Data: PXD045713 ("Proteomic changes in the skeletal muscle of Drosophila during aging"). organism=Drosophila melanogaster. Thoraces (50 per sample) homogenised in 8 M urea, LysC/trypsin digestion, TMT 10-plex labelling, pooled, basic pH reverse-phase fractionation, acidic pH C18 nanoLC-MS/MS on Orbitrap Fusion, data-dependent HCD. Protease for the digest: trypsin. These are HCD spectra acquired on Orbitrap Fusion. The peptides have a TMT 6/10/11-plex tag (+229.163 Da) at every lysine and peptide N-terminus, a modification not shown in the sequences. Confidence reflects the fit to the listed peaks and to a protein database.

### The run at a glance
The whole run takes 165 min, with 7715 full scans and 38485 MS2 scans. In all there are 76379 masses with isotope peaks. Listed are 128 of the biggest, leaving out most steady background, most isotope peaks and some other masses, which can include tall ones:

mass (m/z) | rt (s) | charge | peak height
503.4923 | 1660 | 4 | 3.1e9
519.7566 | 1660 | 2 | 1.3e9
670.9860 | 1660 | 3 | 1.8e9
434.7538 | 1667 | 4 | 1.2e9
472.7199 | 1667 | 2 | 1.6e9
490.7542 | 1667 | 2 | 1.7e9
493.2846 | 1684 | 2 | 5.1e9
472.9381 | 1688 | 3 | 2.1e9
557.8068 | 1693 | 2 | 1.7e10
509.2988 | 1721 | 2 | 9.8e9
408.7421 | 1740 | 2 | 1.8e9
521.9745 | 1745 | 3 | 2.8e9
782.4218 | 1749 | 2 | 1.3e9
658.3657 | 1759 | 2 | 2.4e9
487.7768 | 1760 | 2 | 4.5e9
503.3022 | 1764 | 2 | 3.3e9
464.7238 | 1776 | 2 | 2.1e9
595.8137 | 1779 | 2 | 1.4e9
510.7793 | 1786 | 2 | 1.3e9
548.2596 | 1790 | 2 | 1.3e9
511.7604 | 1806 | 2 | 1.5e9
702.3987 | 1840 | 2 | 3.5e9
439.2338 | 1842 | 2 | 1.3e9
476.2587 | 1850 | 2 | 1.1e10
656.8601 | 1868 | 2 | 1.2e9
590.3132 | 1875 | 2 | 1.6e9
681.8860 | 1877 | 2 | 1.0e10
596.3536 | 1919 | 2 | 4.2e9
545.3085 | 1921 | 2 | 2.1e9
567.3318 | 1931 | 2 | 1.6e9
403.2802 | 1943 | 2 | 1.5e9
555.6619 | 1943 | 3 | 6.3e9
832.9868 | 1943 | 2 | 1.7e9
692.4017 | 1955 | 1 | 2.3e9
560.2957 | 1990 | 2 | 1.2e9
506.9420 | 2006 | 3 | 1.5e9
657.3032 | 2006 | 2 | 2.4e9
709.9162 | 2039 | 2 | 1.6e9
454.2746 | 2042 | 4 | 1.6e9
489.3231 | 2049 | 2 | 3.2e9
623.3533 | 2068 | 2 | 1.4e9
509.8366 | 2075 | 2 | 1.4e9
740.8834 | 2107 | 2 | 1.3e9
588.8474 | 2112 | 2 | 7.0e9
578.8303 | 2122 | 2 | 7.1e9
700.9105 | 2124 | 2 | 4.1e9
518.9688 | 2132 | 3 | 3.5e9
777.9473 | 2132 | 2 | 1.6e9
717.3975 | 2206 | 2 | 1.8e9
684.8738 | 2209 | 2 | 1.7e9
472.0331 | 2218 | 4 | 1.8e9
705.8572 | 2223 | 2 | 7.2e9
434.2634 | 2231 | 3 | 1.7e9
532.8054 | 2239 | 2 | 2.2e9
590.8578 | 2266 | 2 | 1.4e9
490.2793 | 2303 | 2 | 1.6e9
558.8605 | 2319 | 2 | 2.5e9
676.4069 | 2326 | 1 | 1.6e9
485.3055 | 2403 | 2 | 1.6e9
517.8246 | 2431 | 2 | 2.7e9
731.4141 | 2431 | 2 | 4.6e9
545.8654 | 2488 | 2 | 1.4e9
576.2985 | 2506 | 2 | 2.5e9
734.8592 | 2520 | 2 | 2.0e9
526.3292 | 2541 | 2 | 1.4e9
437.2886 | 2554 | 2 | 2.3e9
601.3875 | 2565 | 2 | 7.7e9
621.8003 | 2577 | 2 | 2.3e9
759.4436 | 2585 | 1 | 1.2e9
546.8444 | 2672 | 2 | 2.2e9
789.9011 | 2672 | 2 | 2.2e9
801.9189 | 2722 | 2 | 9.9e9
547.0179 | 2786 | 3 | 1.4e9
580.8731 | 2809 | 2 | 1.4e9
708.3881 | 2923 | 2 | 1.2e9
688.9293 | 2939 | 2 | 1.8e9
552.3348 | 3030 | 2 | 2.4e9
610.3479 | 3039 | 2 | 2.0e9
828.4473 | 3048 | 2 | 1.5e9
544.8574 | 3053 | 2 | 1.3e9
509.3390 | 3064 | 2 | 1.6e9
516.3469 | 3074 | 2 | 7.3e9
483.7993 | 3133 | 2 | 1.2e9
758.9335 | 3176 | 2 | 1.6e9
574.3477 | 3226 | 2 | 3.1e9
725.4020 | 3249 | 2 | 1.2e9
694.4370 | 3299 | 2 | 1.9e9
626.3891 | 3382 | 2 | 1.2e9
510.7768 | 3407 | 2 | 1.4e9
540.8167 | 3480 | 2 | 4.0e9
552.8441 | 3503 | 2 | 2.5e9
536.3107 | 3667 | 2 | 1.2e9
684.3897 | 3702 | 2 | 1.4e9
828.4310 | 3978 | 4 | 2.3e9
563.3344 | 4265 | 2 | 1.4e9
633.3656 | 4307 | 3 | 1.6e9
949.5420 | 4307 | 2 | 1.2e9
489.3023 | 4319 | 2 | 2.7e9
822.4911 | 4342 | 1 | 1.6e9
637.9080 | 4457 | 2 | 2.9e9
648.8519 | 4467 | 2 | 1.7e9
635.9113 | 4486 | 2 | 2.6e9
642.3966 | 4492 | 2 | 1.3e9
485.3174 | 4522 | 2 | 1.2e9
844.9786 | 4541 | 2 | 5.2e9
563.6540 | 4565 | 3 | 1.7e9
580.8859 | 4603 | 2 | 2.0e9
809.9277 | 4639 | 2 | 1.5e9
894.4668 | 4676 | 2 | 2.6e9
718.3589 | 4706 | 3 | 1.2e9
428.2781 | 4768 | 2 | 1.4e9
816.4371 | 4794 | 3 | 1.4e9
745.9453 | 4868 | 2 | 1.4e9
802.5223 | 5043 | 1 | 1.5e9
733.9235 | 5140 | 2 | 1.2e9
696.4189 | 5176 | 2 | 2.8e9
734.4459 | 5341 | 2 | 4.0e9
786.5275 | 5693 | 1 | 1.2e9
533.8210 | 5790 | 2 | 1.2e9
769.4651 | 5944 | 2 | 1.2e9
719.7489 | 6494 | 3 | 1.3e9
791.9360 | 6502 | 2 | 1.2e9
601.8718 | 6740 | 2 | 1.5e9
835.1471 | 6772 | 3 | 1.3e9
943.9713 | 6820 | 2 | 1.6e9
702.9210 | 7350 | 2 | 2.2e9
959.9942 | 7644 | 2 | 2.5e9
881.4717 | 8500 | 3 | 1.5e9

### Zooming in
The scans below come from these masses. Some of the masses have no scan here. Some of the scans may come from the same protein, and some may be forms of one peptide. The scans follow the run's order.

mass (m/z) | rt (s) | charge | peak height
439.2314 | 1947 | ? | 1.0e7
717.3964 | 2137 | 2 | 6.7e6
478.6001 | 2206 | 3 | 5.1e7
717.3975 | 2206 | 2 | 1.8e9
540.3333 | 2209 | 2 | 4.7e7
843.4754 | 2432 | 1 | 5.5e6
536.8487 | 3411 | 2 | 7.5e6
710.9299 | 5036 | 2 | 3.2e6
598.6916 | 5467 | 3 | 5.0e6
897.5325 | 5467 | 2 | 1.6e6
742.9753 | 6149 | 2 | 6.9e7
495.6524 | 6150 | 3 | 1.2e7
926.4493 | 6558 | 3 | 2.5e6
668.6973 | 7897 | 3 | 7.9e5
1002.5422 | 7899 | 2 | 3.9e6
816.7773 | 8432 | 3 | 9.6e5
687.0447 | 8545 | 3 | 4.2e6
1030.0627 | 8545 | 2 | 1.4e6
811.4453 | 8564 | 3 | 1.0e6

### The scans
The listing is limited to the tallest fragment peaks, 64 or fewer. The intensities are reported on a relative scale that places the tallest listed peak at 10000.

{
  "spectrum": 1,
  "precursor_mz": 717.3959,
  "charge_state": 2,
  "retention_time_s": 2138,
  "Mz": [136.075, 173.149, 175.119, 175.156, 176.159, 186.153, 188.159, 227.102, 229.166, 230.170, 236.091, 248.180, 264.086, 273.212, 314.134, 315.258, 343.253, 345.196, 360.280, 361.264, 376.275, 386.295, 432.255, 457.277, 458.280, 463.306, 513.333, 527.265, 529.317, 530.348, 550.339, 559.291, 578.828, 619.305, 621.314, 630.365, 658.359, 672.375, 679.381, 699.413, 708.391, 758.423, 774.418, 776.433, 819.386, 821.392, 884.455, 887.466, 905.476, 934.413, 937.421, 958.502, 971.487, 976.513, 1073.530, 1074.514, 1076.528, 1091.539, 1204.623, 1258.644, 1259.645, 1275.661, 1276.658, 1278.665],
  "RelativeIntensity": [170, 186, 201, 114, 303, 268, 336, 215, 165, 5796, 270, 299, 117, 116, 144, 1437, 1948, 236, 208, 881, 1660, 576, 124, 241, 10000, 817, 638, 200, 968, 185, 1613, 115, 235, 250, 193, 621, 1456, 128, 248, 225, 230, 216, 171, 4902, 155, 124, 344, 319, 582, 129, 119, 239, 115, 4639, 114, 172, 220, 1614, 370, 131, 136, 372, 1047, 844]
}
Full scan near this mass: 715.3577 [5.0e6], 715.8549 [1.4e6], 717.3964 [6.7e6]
Best match: LDAEPESSK
Probability: 99%
Assigned peaks: internal EP = 227.10 | tag ion = 230.17 | internal PES = 314.13 | a1 = 315.26 | b1 = 343.25 | y1 = 376.28 | b2 = 458.28 | y2 = 463.31 | b3 = 529.32 | y3 = 550.34 | a4 = 630.37 | b4 = 658.36 | y4 = 679.38 | precursor-H2O++ = 708.39 | y5-H2O = 758.42 | y5 = 776.43 | b6 = 884.46 | y6-H2O = 887.47 | y6 = 905.48 | y7-H2O = 958.50 | b7 = 971.49 | y7 = 976.51 | y8-H2O = 1073.53 | y8-NH3 = 1074.51 | y8 = 1091.54

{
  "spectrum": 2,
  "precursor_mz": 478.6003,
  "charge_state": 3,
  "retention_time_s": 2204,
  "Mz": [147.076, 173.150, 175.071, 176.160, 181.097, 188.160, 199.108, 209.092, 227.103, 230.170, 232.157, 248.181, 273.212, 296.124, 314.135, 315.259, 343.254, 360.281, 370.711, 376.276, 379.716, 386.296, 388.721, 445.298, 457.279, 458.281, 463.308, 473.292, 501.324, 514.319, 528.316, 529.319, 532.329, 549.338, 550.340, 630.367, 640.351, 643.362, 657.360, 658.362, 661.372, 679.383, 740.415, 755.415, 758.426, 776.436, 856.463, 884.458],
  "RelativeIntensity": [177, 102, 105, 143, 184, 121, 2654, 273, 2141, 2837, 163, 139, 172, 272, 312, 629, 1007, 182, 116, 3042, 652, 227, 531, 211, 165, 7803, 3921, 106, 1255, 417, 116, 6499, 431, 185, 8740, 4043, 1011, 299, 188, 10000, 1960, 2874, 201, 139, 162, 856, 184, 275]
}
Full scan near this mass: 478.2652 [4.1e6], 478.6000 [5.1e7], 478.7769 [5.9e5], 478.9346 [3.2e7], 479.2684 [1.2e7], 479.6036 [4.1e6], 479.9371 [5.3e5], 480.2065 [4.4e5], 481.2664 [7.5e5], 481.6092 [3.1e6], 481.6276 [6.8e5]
Same neutral mass as scan 1, at another charge. The peaks in common include that scan's b3, b4, b6, y1, y2, y3, y4 and y5.
Best match: LDAEPESSK
Probability: 99%
Assigned peaks: internal SS-CO = 147.08 | internal SS = 175.07 | internal EP-CO = 199.11 | internal EP-H2O = 209.09 | internal EP = 227.10 | tag ion = 230.17 | y2++ = 232.16 | internal PES-H2O = 296.12 | internal PES = 314.14 | a1 = 315.26 | b1 = 343.25 | y1 = 376.28 | y5-H2O++ = 379.72 | y5++ = 388.72 | y2-H2O = 445.30 | b2 = 458.28 | y2 = 463.31 | a3 = 501.32 | b3 = 529.32 | y3-H2O = 532.33 | y3 = 550.34 | a4 = 630.37 | b4-H2O = 640.35 | b4 = 658.36 | y4-H2O = 661.37 | y4 = 679.38 | b5 = 755.42 | y5-H2O = 758.43 | y5 = 776.44 | a6 = 856.46 | b6 = 884.46

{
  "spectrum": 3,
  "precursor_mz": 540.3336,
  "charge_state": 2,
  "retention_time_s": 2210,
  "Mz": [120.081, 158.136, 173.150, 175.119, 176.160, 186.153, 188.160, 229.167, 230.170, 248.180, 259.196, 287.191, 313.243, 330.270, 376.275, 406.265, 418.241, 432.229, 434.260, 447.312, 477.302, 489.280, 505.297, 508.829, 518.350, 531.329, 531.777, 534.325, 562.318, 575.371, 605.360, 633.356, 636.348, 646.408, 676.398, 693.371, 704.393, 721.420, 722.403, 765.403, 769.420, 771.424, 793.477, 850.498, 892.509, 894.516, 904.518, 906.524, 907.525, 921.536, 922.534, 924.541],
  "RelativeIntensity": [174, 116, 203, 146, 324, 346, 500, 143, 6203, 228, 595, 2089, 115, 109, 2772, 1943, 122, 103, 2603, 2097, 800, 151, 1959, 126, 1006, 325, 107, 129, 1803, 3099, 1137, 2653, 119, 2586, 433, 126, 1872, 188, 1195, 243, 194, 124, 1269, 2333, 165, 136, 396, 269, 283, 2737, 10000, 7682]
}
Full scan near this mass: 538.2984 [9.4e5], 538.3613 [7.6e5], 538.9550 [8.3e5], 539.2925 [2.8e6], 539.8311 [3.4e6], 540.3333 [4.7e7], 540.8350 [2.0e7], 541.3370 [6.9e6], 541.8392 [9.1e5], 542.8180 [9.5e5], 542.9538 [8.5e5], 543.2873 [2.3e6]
Best match: GFAGAAK
Probability: 99%
Assigned peaks: immonium F = 120.08 | tag ion = 230.17 | a1 = 259.20 | b1 = 287.19 | y1 = 376.28 | a2 = 406.27 | b2 = 434.26 | y2 = 447.31 | a3 = 477.30 | b3 = 505.30 | y3 = 518.35 | precursor-H2O++ = 531.33 | a4 = 534.33 | b4 = 562.32 | y4 = 575.37 | a5 = 605.36 | b5 = 633.36 | y5 = 646.41 | a6 = 676.40 | b6 = 704.39 | y6 = 793.48

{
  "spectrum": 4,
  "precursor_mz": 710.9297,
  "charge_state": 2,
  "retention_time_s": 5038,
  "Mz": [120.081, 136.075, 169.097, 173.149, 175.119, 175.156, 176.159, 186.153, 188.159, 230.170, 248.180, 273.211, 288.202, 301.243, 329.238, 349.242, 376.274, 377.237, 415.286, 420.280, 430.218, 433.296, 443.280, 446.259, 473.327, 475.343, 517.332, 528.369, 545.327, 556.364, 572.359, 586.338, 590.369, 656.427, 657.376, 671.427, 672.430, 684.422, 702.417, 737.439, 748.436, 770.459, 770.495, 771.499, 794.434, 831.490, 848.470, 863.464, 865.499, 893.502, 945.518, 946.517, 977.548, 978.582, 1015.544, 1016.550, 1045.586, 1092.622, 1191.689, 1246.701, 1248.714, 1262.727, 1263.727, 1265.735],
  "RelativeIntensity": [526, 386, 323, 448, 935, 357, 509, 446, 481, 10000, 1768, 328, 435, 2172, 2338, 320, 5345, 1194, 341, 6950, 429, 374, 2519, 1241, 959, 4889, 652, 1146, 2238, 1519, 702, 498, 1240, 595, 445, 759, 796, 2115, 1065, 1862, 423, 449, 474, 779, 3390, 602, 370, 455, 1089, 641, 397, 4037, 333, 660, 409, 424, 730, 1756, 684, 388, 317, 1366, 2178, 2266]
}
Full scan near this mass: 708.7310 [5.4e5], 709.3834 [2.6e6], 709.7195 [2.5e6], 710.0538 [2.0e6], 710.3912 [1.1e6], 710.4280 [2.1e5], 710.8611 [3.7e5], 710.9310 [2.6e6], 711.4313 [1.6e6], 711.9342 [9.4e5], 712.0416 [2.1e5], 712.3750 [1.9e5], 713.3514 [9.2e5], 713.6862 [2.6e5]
Best match: VNLQFDVK
Probability: 99%
Assigned peaks: immonium F = 120.08 | tag ion = 230.17 | a1 = 301.24 | b1 = 329.24 | y1 = 376.27 | a2 = 415.29 | b2 = 443.28 | y2 = 475.34 | a3 = 528.37 | b3 = 556.36 | y3-H2O = 572.36 | y3 = 590.37 | a4 = 656.43 | b4 = 684.42 | precursor-NH3++ = 702.42 | y4 = 737.44 | b5 = 831.49 | y5-NH3 = 848.47 | y5 = 865.50 | b6 = 946.52 | y6 = 978.58 | b7 = 1045.59 | y7 = 1092.62

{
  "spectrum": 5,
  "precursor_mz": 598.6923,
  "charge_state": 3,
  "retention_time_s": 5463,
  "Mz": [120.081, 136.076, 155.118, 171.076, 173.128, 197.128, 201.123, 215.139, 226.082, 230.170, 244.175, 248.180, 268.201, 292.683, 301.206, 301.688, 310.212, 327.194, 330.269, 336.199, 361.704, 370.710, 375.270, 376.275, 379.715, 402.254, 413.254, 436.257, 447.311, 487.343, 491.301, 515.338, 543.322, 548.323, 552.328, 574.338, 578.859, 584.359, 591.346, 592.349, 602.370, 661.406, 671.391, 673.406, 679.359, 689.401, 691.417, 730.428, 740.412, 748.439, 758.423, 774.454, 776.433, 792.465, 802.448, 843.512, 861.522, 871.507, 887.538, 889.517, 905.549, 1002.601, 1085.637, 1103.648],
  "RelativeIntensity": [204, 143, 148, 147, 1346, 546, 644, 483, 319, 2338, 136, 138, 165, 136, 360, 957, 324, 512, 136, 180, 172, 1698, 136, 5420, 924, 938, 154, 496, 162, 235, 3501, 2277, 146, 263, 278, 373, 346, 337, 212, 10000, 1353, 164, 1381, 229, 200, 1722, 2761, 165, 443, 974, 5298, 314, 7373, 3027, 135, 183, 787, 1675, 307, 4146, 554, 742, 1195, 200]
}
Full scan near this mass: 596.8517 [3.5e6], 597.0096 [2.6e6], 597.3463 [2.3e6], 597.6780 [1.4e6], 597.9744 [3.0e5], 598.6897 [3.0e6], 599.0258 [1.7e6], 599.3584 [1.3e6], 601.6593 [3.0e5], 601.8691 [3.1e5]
Best match: ATISSSLLTVTDK
Probability: 99%
Assigned peaks: internal IS-CO = 173.13 | internal TI-H2O = 197.13 | internal IS = 201.12 | internal TI = 215.14 | tag ion = 230.17 | b1 = 301.21 | y1 = 376.28 | b2 = 402.25 | a3 = 487.34 | y2 = 491.30 | b3 = 515.34 | y3-H2O = 574.34 | b4-H2O = 584.36 | y3 = 592.35 | b4 = 602.37 | a5 = 661.41 | b5-H2O = 671.39 | y4-H2O = 673.41 | b5 = 689.40 | y4 = 691.42 | a6 = 748.44 | b6-H2O = 758.42 | y5-H2O = 774.45 | b6 = 776.43 | y5 = 792.47 | a7 = 861.52 | b7-H2O = 871.51 | y6-H2O = 887.54 | b7 = 889.52 | y6 = 905.55 | b8 = 1002.60 | b9-H2O = 1085.64 | b9 = 1103.65

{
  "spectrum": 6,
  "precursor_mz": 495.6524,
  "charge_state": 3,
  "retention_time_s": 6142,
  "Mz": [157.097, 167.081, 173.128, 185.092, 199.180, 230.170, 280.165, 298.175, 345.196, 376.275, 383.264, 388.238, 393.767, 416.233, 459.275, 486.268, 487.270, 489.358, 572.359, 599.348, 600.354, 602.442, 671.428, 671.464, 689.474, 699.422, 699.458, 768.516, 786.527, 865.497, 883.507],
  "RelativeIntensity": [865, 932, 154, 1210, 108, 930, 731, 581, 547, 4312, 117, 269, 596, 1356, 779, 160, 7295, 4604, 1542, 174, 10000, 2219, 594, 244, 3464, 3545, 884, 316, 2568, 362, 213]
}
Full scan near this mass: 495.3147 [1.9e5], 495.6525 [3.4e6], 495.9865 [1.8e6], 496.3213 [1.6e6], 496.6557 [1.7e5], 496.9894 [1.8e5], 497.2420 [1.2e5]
Best match: DAALVPSLLK
Probability: 99%
Assigned peaks: internal PS-CO = 157.10 | internal PS-H2O = 167.08 | internal PS = 185.09 | tag ion = 230.17 | internal PSL-H2O = 280.17 | internal PSL = 298.18 | b1 = 345.20 | y1 = 376.28 | a2 = 388.24 | y5++ = 393.77 | b2 = 416.23 | a3 = 459.28 | b3 = 487.27 | y2 = 489.36 | a4 = 572.36 | b4 = 600.35 | y3 = 602.44 | a5 = 671.43 | y4-H2O = 671.46 | y4 = 689.47 | b5 = 699.42 | y5-H2O = 768.52 | y5 = 786.53 | b7-H2O = 865.50 | b7 = 883.51

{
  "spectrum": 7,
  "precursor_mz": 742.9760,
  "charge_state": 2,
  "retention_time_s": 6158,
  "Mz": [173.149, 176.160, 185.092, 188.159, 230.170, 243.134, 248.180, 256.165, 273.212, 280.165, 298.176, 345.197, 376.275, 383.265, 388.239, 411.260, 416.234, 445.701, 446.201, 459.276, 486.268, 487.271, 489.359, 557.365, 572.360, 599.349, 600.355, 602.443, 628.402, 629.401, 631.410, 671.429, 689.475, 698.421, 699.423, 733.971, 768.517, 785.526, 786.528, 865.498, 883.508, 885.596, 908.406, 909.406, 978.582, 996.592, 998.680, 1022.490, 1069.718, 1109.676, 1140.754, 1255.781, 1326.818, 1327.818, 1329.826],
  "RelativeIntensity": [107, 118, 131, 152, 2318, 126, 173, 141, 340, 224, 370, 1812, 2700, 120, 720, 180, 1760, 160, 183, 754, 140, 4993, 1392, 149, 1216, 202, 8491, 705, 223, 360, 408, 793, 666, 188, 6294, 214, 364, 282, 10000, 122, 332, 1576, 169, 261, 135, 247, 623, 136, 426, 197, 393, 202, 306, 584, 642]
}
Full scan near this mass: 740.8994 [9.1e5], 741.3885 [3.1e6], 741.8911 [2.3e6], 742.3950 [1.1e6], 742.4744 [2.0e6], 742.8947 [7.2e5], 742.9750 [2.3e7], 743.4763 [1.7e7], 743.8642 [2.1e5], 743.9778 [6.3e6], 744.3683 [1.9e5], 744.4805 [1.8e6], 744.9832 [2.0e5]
The same neutral mass as scan 6, at another charge and at about the same time. Shared peaks include that scan's b4, b5, b7, y1, y2, y3, y4 and y5.
Best match: DAALVPSLLK
Probability: 99%
Assigned peaks: internal PS = 185.09 | tag ion = 230.17 | internal AAL = 256.17 | internal PSL-H2O = 280.17 | internal PSL = 298.18 | b1 = 345.20 | y1 = 376.28 | a2 = 388.24 | internal PSLL = 411.26 | b2 = 416.23 | a3 = 459.28 | b3 = 487.27 | y2 = 489.36 | a4 = 572.36 | b4 = 600.36 | y3 = 602.44 | a5 = 671.43 | y4 = 689.48 | b5 = 699.42 | precursor-H2O++ = 733.97 | y5-H2O = 768.52 | y5 = 786.53 | b7-H2O = 865.50 | b7 = 883.51 | y6 = 885.60 | b8-H2O = 978.58 | b8 = 996.59 | y7 = 998.68 | y8 = 1069.72 | b9 = 1109.68 | y9 = 1140.75

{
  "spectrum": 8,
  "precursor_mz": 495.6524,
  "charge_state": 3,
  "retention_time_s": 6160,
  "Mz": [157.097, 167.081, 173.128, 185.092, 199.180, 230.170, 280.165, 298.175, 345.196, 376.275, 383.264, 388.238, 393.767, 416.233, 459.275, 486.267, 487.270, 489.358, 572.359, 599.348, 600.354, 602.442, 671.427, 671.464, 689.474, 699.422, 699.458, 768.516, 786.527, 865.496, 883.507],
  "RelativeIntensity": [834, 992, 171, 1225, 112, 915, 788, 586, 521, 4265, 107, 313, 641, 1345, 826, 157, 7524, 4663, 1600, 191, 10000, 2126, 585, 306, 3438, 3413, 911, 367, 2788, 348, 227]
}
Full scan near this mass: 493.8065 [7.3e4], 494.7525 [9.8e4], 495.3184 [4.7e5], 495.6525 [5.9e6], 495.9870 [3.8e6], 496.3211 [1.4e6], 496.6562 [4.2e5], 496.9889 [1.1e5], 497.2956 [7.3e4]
Same precursor as scan 6 and at about the same time. The peaks in common include scan 6's b5, b7, y1, y2, y3, y4, y5 and y5++.
Best match: DAALVPSLLK
Probability: 99%
Assigned peaks: internal PS-CO = 157.10 | internal PS-H2O = 167.08 | internal PS = 185.09 | tag ion = 230.17 | internal PSL-H2O = 280.17 | internal PSL = 298.18 | b1 = 345.20 | y1 = 376.28 | a2 = 388.24 | y5++ = 393.77 | b2 = 416.23 | a3 = 459.28 | b3 = 487.27 | y2 = 489.36 | a4 = 572.36 | b4 = 600.35 | y3 = 602.44 | a5 = 671.43 | y4-H2O = 671.46 | y4 = 689.47 | b5 = 699.42 | y5-H2O = 768.52 | y5 = 786.53 | b7-H2O = 865.50 | b7 = 883.51

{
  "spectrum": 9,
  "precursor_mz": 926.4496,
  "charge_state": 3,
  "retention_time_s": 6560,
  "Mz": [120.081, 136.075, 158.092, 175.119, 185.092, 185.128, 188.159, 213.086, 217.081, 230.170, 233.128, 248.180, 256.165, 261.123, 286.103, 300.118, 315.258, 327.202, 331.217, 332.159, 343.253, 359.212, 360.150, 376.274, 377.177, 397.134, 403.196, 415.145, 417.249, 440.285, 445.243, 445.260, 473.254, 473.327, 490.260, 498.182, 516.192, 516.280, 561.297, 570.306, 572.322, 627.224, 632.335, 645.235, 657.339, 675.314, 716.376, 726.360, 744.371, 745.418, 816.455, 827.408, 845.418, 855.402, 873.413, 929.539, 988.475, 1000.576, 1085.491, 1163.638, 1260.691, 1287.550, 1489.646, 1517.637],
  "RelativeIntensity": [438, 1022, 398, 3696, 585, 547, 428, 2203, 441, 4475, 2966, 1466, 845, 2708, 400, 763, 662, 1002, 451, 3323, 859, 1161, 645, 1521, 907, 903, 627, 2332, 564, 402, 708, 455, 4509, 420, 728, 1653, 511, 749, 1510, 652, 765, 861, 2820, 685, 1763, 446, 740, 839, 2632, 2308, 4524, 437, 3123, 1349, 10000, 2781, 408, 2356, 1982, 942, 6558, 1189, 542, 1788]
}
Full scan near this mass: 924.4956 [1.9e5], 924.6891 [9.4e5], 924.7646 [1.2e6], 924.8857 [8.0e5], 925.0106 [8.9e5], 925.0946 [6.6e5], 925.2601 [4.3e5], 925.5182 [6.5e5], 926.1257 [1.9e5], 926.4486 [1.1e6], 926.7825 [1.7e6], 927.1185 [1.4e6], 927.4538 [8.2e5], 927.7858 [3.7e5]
Best match: ENPSSEPDSDTEPYAIAIAAISDR
Probability: 99%
Assigned peaks: immonium Y = 136.08 | y1-NH3 = 158.09 | y1 = 175.12 | internal PS = 185.09 | internal AI = 185.13 | internal PD = 213.09 | internal SE = 217.08 | tag ion = 230.17 | internal PY-CO = 233.13 | internal AIA = 256.17 | internal PY = 261.12 | internal PDS = 300.12 | internal AIAA = 327.20 | a1 = 331.22 | internal PYA = 332.16 | b1 = 359.21 | y3-NH3 = 360.15 | y3 = 377.18 | internal PDSD = 415.15 | internal PYAI = 445.24 | a2 = 445.26 | b2 = 473.25 | y4 = 490.26 | internal PDSDT = 516.19 | internal PYAIA = 516.28 | y5 = 561.30 | b3 = 570.31 | y6 = 632.34 | internal PDSDTE = 645.24 | b4 = 657.34 | a5 = 716.38 | b5-H2O = 726.36 | b5 = 744.37 | y7 = 745.42 | y8 = 816.46 | a6 = 845.42 | b6-H2O = 855.40 | b6 = 873.41 | y9 = 929.54 | y10 = 1000.58 | b8 = 1085.49 | y11 = 1163.64 | y12 = 1260.69 | b10 = 1287.55 | a12 = 1489.65 | b12 = 1517.64

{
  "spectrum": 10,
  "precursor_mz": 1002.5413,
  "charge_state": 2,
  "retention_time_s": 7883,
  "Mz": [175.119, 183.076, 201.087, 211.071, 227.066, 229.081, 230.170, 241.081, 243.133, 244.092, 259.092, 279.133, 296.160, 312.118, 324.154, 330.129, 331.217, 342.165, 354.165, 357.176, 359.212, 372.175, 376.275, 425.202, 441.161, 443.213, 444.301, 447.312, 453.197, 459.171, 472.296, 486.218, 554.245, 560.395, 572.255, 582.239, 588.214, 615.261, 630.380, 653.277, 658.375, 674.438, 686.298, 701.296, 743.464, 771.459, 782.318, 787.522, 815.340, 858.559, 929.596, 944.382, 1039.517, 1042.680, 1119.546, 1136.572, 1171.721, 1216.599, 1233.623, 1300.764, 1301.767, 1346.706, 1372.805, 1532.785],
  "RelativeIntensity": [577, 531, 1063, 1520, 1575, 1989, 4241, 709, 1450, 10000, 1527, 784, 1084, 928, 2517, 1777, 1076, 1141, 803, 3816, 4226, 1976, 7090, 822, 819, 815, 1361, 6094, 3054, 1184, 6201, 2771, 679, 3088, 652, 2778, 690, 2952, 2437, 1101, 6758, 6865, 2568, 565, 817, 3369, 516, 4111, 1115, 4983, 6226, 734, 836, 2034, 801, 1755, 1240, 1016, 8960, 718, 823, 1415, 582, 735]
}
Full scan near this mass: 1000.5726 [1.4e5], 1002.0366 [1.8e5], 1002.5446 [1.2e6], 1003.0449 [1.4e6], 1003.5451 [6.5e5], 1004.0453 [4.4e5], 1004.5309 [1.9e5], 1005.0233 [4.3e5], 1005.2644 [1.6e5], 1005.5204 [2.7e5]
Best match: ELWLPPPQFYELSR
Probability: 99%
Assigned peaks: y1 = 175.12 | tag ion = 230.17 | a1 = 331.22 | b1 = 359.21 | a2 = 444.30 | b2 = 472.30 | a3 = 630.38 | b3 = 658.38 | a4 = 743.46 | b4 = 771.46 | y8 = 1039.52 | y9-NH3 = 1119.55 | y9 = 1136.57 | y10-NH3 = 1216.60 | y10 = 1233.62 | y11 = 1346.71 | y12 = 1532.79

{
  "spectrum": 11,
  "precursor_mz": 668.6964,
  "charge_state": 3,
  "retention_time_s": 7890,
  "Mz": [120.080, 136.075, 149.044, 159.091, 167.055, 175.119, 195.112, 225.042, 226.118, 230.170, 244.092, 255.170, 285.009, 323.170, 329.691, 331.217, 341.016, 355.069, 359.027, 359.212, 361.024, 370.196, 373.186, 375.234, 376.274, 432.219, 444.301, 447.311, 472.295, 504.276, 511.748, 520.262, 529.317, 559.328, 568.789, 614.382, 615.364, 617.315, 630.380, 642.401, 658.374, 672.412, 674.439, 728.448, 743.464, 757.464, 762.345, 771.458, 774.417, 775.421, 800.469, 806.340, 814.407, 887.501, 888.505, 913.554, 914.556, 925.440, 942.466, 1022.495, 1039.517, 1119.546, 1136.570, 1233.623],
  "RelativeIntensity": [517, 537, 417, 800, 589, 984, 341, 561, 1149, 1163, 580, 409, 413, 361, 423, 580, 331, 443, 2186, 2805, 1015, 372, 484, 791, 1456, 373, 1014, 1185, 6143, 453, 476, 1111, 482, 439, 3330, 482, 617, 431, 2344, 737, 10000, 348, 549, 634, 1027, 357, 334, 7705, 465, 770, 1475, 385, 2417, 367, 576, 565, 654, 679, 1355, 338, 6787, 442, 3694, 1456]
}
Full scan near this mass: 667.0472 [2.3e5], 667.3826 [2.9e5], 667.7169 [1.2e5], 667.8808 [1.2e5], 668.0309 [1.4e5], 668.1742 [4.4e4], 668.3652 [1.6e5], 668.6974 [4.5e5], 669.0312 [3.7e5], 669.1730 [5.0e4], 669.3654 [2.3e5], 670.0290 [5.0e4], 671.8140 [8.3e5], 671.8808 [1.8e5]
Same neutral mass as scan 10, in a different charge state and at about the same time. Recurring here: that scan's b1, b2, b3, b4, y1, y8, y9 and y10.
Best match: ELWLPPPQFYELSR
Probability: 99%
Assigned peaks: immonium F = 120.08 | immonium Y = 136.08 | immonium W = 159.09 | y1 = 175.12 | internal PP = 195.11 | internal PQ = 226.12 | tag ion = 230.17 | internal PPQ = 323.17 | a1 = 331.22 | b1 = 359.21 | internal PQF = 373.19 | y3 = 375.23 | a2 = 444.30 | b2 = 472.30 | y4 = 504.28 | y8-NH3++ = 511.75 | y8++ = 520.26 | y9++ = 568.79 | y10++ = 617.32 | a3 = 630.38 | b3 = 658.37 | a4 = 743.46 | internal PPQFYE = 762.35 | b4 = 771.46 | y6 = 814.41 | y7-NH3 = 925.44 | y7 = 942.47 | y8-NH3 = 1022.50 | y8 = 1039.52 | y9-NH3 = 1119.55 | y9 = 1136.57 | y10 = 1233.62

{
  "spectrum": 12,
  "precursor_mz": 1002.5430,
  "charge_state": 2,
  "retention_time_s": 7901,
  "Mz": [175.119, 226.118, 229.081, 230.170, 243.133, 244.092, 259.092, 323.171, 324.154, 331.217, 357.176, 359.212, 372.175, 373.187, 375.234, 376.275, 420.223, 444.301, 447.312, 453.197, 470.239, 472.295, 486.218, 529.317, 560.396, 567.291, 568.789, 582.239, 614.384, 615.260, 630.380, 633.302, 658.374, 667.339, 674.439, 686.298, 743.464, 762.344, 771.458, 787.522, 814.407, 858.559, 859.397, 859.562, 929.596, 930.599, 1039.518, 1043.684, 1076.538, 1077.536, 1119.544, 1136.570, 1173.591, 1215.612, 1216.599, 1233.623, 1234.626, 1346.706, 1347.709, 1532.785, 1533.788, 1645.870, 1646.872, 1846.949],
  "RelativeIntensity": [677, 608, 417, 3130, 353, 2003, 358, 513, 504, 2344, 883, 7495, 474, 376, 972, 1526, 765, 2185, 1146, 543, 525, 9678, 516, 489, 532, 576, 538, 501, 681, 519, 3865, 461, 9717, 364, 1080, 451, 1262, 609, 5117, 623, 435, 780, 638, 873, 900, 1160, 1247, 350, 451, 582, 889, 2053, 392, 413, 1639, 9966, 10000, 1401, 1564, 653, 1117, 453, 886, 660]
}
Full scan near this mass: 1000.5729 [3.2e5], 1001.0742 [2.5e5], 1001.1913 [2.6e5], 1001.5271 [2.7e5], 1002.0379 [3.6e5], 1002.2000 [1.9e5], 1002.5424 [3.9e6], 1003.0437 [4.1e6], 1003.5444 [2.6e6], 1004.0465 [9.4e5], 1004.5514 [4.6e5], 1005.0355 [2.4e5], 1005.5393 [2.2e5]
The same precursor as scan 10 and at about the same time. The peaks in common include scan 10's b3, b4, y1, y8, y9, y10, y11 and y12.
Best match: ELWLPPPQFYELSR
Probability: 99%
Assigned peaks: y1 = 175.12 | internal PQ = 226.12 | tag ion = 230.17 | internal EL = 243.13 | internal PPQ = 323.17 | a1 = 331.22 | b1 = 359.21 | internal PQF = 373.19 | y3 = 375.23 | internal PPPQ = 420.22 | a2 = 444.30 | internal PPQF = 470.24 | b2 = 472.30 | internal PPPQF = 567.29 | y9++ = 568.79 | a3 = 630.38 | internal PPQFY = 633.30 | b3 = 658.37 | y5 = 667.34 | a4 = 743.46 | internal PPQFYE = 762.34 | b4 = 771.46 | y6 = 814.41 | y8 = 1039.52 | y9-NH3 = 1119.54 | y9 = 1136.57 | y10-H2O = 1215.61 | y10-NH3 = 1216.60 | y10 = 1233.62 | y10 isotope = 1234.63 | y11 = 1346.71 | y11 isotope = 1347.71 | y12 = 1532.79 | y12 isotope = 1533.79 | y13 = 1645.87 | y13 isotope = 1646.87

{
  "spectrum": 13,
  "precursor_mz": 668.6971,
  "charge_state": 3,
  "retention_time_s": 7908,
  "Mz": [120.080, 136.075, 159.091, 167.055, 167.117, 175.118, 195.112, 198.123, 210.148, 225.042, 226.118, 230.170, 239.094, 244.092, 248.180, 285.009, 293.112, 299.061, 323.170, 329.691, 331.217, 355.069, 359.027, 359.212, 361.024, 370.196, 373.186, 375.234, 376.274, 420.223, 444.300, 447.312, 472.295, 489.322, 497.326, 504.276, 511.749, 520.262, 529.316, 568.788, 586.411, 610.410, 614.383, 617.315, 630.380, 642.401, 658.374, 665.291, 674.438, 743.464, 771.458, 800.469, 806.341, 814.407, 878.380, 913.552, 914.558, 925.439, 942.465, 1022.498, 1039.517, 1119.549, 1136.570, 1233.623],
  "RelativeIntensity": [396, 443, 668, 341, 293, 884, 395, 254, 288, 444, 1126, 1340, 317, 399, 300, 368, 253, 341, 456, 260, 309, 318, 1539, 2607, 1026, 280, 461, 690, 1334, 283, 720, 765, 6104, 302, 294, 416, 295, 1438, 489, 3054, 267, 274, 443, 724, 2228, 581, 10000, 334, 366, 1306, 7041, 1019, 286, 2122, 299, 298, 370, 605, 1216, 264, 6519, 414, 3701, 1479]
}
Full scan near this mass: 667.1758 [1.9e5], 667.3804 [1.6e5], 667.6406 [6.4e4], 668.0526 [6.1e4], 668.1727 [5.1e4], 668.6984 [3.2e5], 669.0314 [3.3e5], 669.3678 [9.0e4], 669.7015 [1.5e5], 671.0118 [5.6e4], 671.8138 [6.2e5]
The same neutral mass as scan 10, in a different charge state and at about the same time. Recurring here: that scan's b1, b2, b3, b4, y1, y8, y9 and y10.
Best match: ELWLPPPQFYELSR
Probability: 99%
Assigned peaks: immonium F = 120.08 | immonium Y = 136.08 | immonium W = 159.09 | internal PP-CO = 167.12 | y1 = 175.12 | internal PP = 195.11 | internal PQ-CO = 198.12 | internal PQ = 226.12 | tag ion = 230.17 | internal YE = 293.11 | internal PPQ = 323.17 | a1 = 331.22 | b1 = 359.21 | internal PQF = 373.19 | y3 = 375.23 | internal PPPQ = 420.22 | a2 = 444.30 | b2 = 472.30 | y4 = 504.28 | y8-NH3++ = 511.75 | y8++ = 520.26 | y9++ = 568.79 | y10++ = 617.32 | a3 = 630.38 | b3 = 658.37 | internal PQFYE = 665.29 | a4 = 743.46 | b4 = 771.46 | y6 = 814.41 | y7-NH3 = 925.44 | y7 = 942.47 | y8-NH3 = 1022.50 | y8 = 1039.52 | y9-NH3 = 1119.55 | y9 = 1136.57 | y10 = 1233.62

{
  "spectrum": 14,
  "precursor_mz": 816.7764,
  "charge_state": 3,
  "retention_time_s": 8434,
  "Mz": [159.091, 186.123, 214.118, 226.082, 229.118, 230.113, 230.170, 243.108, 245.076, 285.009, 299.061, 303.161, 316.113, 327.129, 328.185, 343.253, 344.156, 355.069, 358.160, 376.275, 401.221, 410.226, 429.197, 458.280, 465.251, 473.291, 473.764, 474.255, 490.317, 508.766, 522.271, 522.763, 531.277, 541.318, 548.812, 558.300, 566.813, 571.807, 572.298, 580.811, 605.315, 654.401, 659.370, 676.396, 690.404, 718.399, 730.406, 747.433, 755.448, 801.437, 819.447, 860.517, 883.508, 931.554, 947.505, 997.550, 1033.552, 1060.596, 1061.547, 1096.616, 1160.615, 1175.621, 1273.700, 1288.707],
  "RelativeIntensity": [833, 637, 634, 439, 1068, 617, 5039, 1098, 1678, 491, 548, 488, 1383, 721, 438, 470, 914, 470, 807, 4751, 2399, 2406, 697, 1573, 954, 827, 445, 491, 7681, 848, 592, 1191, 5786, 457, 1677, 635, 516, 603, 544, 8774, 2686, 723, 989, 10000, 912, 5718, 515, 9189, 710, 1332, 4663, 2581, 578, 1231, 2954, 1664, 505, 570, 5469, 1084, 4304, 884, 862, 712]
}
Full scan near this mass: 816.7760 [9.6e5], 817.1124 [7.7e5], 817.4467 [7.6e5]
Best match: LDM[Oxidation]ITQNVIDEAIAWNK
Probability: 99%
Assigned peaks: immonium W = 159.09 | internal NV-CO = 186.12 | internal NV = 214.12 | internal ID = 229.12 | internal TQ = 230.11 | tag ion = 230.17 | internal QN = 243.11 | internal DE = 245.08 | internal DEA = 316.11 | internal VID = 328.19 | b1 = 343.25 | internal TQN = 344.16 | internal IDE = 358.16 | y1 = 376.28 | internal IDEA = 429.20 | b2 = 458.28 | y2-NH3 = 473.29 | y2 = 490.32 | b3-CH4SO = 541.32 | b3 = 605.32 | b4-CH4SO = 654.40 | y3-NH3 = 659.37 | y3 = 676.40 | a4 = 690.40 | b4 = 718.40 | y4-NH3 = 730.41 | y4 = 747.43 | b5-CH4SO = 755.45 | b5-H2O = 801.44 | b5 = 819.45 | y5 = 860.52 | b6-CH4SO = 883.51 | y6 = 931.55 | b6 = 947.51 | b7-CH4SO = 997.55 | a7 = 1033.55 | y7 = 1060.60 | b7 = 1061.55 | b8-CH4SO = 1096.62 | b8 = 1160.62 | y8 = 1175.62 | b9 = 1273.70 | y9 = 1288.71

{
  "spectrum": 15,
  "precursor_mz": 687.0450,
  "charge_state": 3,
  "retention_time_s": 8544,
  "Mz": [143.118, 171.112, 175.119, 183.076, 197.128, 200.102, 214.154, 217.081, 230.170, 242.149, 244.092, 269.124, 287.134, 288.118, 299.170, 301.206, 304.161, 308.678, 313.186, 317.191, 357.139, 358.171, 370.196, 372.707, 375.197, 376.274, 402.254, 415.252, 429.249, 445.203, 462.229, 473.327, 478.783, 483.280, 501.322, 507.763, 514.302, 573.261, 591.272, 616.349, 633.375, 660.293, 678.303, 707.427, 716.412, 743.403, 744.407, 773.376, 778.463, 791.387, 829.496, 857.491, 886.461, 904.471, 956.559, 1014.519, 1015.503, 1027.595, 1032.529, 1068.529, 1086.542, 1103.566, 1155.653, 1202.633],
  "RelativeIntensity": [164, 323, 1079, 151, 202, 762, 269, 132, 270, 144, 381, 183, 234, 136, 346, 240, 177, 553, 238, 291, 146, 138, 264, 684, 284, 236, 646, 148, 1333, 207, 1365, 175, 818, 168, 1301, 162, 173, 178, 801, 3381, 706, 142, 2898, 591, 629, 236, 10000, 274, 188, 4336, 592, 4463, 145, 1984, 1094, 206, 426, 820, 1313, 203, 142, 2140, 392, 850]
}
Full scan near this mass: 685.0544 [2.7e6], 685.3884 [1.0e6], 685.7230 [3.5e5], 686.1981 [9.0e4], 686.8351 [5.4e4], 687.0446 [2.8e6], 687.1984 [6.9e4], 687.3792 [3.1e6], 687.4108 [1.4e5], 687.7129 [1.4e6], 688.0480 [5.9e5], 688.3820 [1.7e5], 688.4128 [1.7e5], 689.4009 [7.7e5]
Best match: ATVDQIVAQILSESAER
Probability: 99%
Assigned peaks: internal VA-CO = 143.12 | internal VA = 171.11 | y1 = 175.12 | internal AQ = 200.10 | internal QI-CO = 214.15 | internal SE = 217.08 | tag ion = 230.17 | internal QI = 242.15 | internal DQ = 244.09 | y2-NH3 = 287.13 | internal ESA = 288.12 | internal VAQ = 299.17 | b1 = 301.21 | y2 = 304.16 | internal AQI = 313.19 | y3-NH3 = 358.17 | y3 = 375.20 | b2 = 402.25 | y4-NH3 = 445.20 | y4 = 462.23 | a3 = 473.33 | b3 = 501.32 | y9-H2O++ = 507.76 | y5-H2O = 573.26 | y5 = 591.27 | b4 = 616.35 | y6-H2O = 660.29 | y6 = 678.30 | a5 = 716.41 | b5 = 744.41 | y7-H2O = 773.38 | y7 = 791.39 | a6 = 829.50 | b6 = 857.49 | y8-H2O = 886.46 | y8 = 904.47 | b7 = 956.56 | y9-H2O = 1014.52 | y9-NH3 = 1015.50 | b8 = 1027.60 | y9 = 1032.53 | y10-NH3 = 1086.54 | y10 = 1103.57 | b9 = 1155.65 | y11 = 1202.63

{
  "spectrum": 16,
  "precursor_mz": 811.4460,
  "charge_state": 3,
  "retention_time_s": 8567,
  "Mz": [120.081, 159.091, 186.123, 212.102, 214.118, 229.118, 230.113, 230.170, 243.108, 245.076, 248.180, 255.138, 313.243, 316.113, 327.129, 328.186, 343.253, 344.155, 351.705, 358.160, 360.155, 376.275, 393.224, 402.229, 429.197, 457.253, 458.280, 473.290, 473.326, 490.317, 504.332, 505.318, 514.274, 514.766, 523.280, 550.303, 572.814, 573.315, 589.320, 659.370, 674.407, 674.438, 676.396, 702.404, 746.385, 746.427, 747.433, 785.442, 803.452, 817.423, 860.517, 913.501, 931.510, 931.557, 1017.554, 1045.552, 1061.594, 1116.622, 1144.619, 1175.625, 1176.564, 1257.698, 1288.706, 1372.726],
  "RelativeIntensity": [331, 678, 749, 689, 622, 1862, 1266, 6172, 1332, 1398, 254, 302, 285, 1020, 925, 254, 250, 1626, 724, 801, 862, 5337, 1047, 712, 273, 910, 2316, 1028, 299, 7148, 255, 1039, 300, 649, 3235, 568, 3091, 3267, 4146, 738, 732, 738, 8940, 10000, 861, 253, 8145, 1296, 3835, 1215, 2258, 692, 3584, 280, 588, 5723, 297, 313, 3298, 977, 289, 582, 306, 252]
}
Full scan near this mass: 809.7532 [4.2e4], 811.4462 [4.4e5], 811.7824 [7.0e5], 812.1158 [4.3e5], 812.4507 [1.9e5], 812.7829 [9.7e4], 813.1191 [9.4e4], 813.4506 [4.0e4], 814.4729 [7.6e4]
Compared with scan 14, the neutral mass is about 15.99 Da lighter. The peaks in common include that scan's y1, y2, y3, y4, y5, y6, y8 and y9. Shifted by that mass: that scan's b3 to 589.32, b4 to 702.40, b5 to 803.45, b6 to 931.51, b7 to 1045.55.
Best match: LDMITQNVIDEAIAWNK
Probability: 99%
Assigned peaks: immonium W = 159.09 | internal NV-CO = 186.12 | internal TQ-H2O = 212.10 | internal NV = 214.12 | internal ID = 229.12 | internal TQ = 230.11 | tag ion = 230.17 | internal QN = 243.11 | internal DE = 245.08 | internal DEA = 316.11 | internal VID = 328.19 | b1 = 343.25 | internal TQN = 344.16 | internal IDE = 358.16 | internal DMI = 360.16 | y1 = 376.28 | internal IDEA = 429.20 | b2 = 458.28 | y2-NH3 = 473.29 | y2 = 490.32 | b3 = 589.32 | y3-NH3 = 659.37 | a4 = 674.41 | y3 = 676.40 | b4 = 702.40 | y4 = 747.43 | b5-H2O = 785.44 | b5 = 803.45 | y5 = 860.52 | b6-H2O = 913.50 | b6 = 931.51 | y6 = 931.56 | a7 = 1017.55 | b7 = 1045.55 | a8 = 1116.62 | b8 = 1144.62 | y8 = 1175.63 | b9 = 1257.70 | y9 = 1288.71 | b10 = 1372.73

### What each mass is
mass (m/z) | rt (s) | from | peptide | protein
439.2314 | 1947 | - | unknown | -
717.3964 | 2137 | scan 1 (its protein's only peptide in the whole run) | LDAEPESSK | Chchd3 (rests on one peptide)
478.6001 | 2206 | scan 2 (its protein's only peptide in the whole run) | LDAEPESSK | Chchd3 (rests on one peptide)
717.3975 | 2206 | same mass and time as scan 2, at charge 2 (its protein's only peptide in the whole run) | LDAEPESSK | Chchd3 (rests on one peptide)
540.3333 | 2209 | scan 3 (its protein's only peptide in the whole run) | GFAGAAK | norpA (rests on one peptide)
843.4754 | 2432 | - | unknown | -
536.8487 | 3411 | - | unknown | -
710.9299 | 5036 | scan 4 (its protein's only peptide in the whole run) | VNLQFDVK | Nup160 (rests on one peptide)
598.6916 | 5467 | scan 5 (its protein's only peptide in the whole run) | ATISSSLLTVTDK | Fife (rests on one peptide)
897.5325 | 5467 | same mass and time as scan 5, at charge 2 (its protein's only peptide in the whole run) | ATISSSLLTVTDK | Fife (rests on one peptide)
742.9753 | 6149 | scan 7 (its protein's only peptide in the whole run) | DAALVPSLLK | Drp1 (rests on one peptide)
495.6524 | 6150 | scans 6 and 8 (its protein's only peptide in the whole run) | DAALVPSLLK | Drp1 (rests on one peptide)
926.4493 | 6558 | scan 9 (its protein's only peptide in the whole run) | ENPSSEPDSDTEPYAIAIAAISDR | Pde8 (rests on one peptide)
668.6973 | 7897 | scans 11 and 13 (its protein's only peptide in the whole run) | ELWLPPPQFYELSR | GH04973p (Q9VIV6) (rests on one peptide)
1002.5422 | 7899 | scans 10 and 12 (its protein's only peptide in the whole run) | ELWLPPPQFYELSR | GH04973p (Q9VIV6) (rests on one peptide)
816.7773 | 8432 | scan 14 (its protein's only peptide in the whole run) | LDM[Oxidation]ITQNVIDEAIAWNK | Beta-glucuronidase (Q6NL66) (rests on one peptide)
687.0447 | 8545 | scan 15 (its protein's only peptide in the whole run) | ATVDQIVAQILSESAER | MBD-R2 (rests on one peptide)
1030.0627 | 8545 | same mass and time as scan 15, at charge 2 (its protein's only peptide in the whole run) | ATVDQIVAQILSESAER | MBD-R2 (rests on one peptide)
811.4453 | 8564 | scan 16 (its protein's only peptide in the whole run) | LDMITQNVIDEAIAWNK | Beta-glucuronidase (Q6NL66) (rests on one peptide)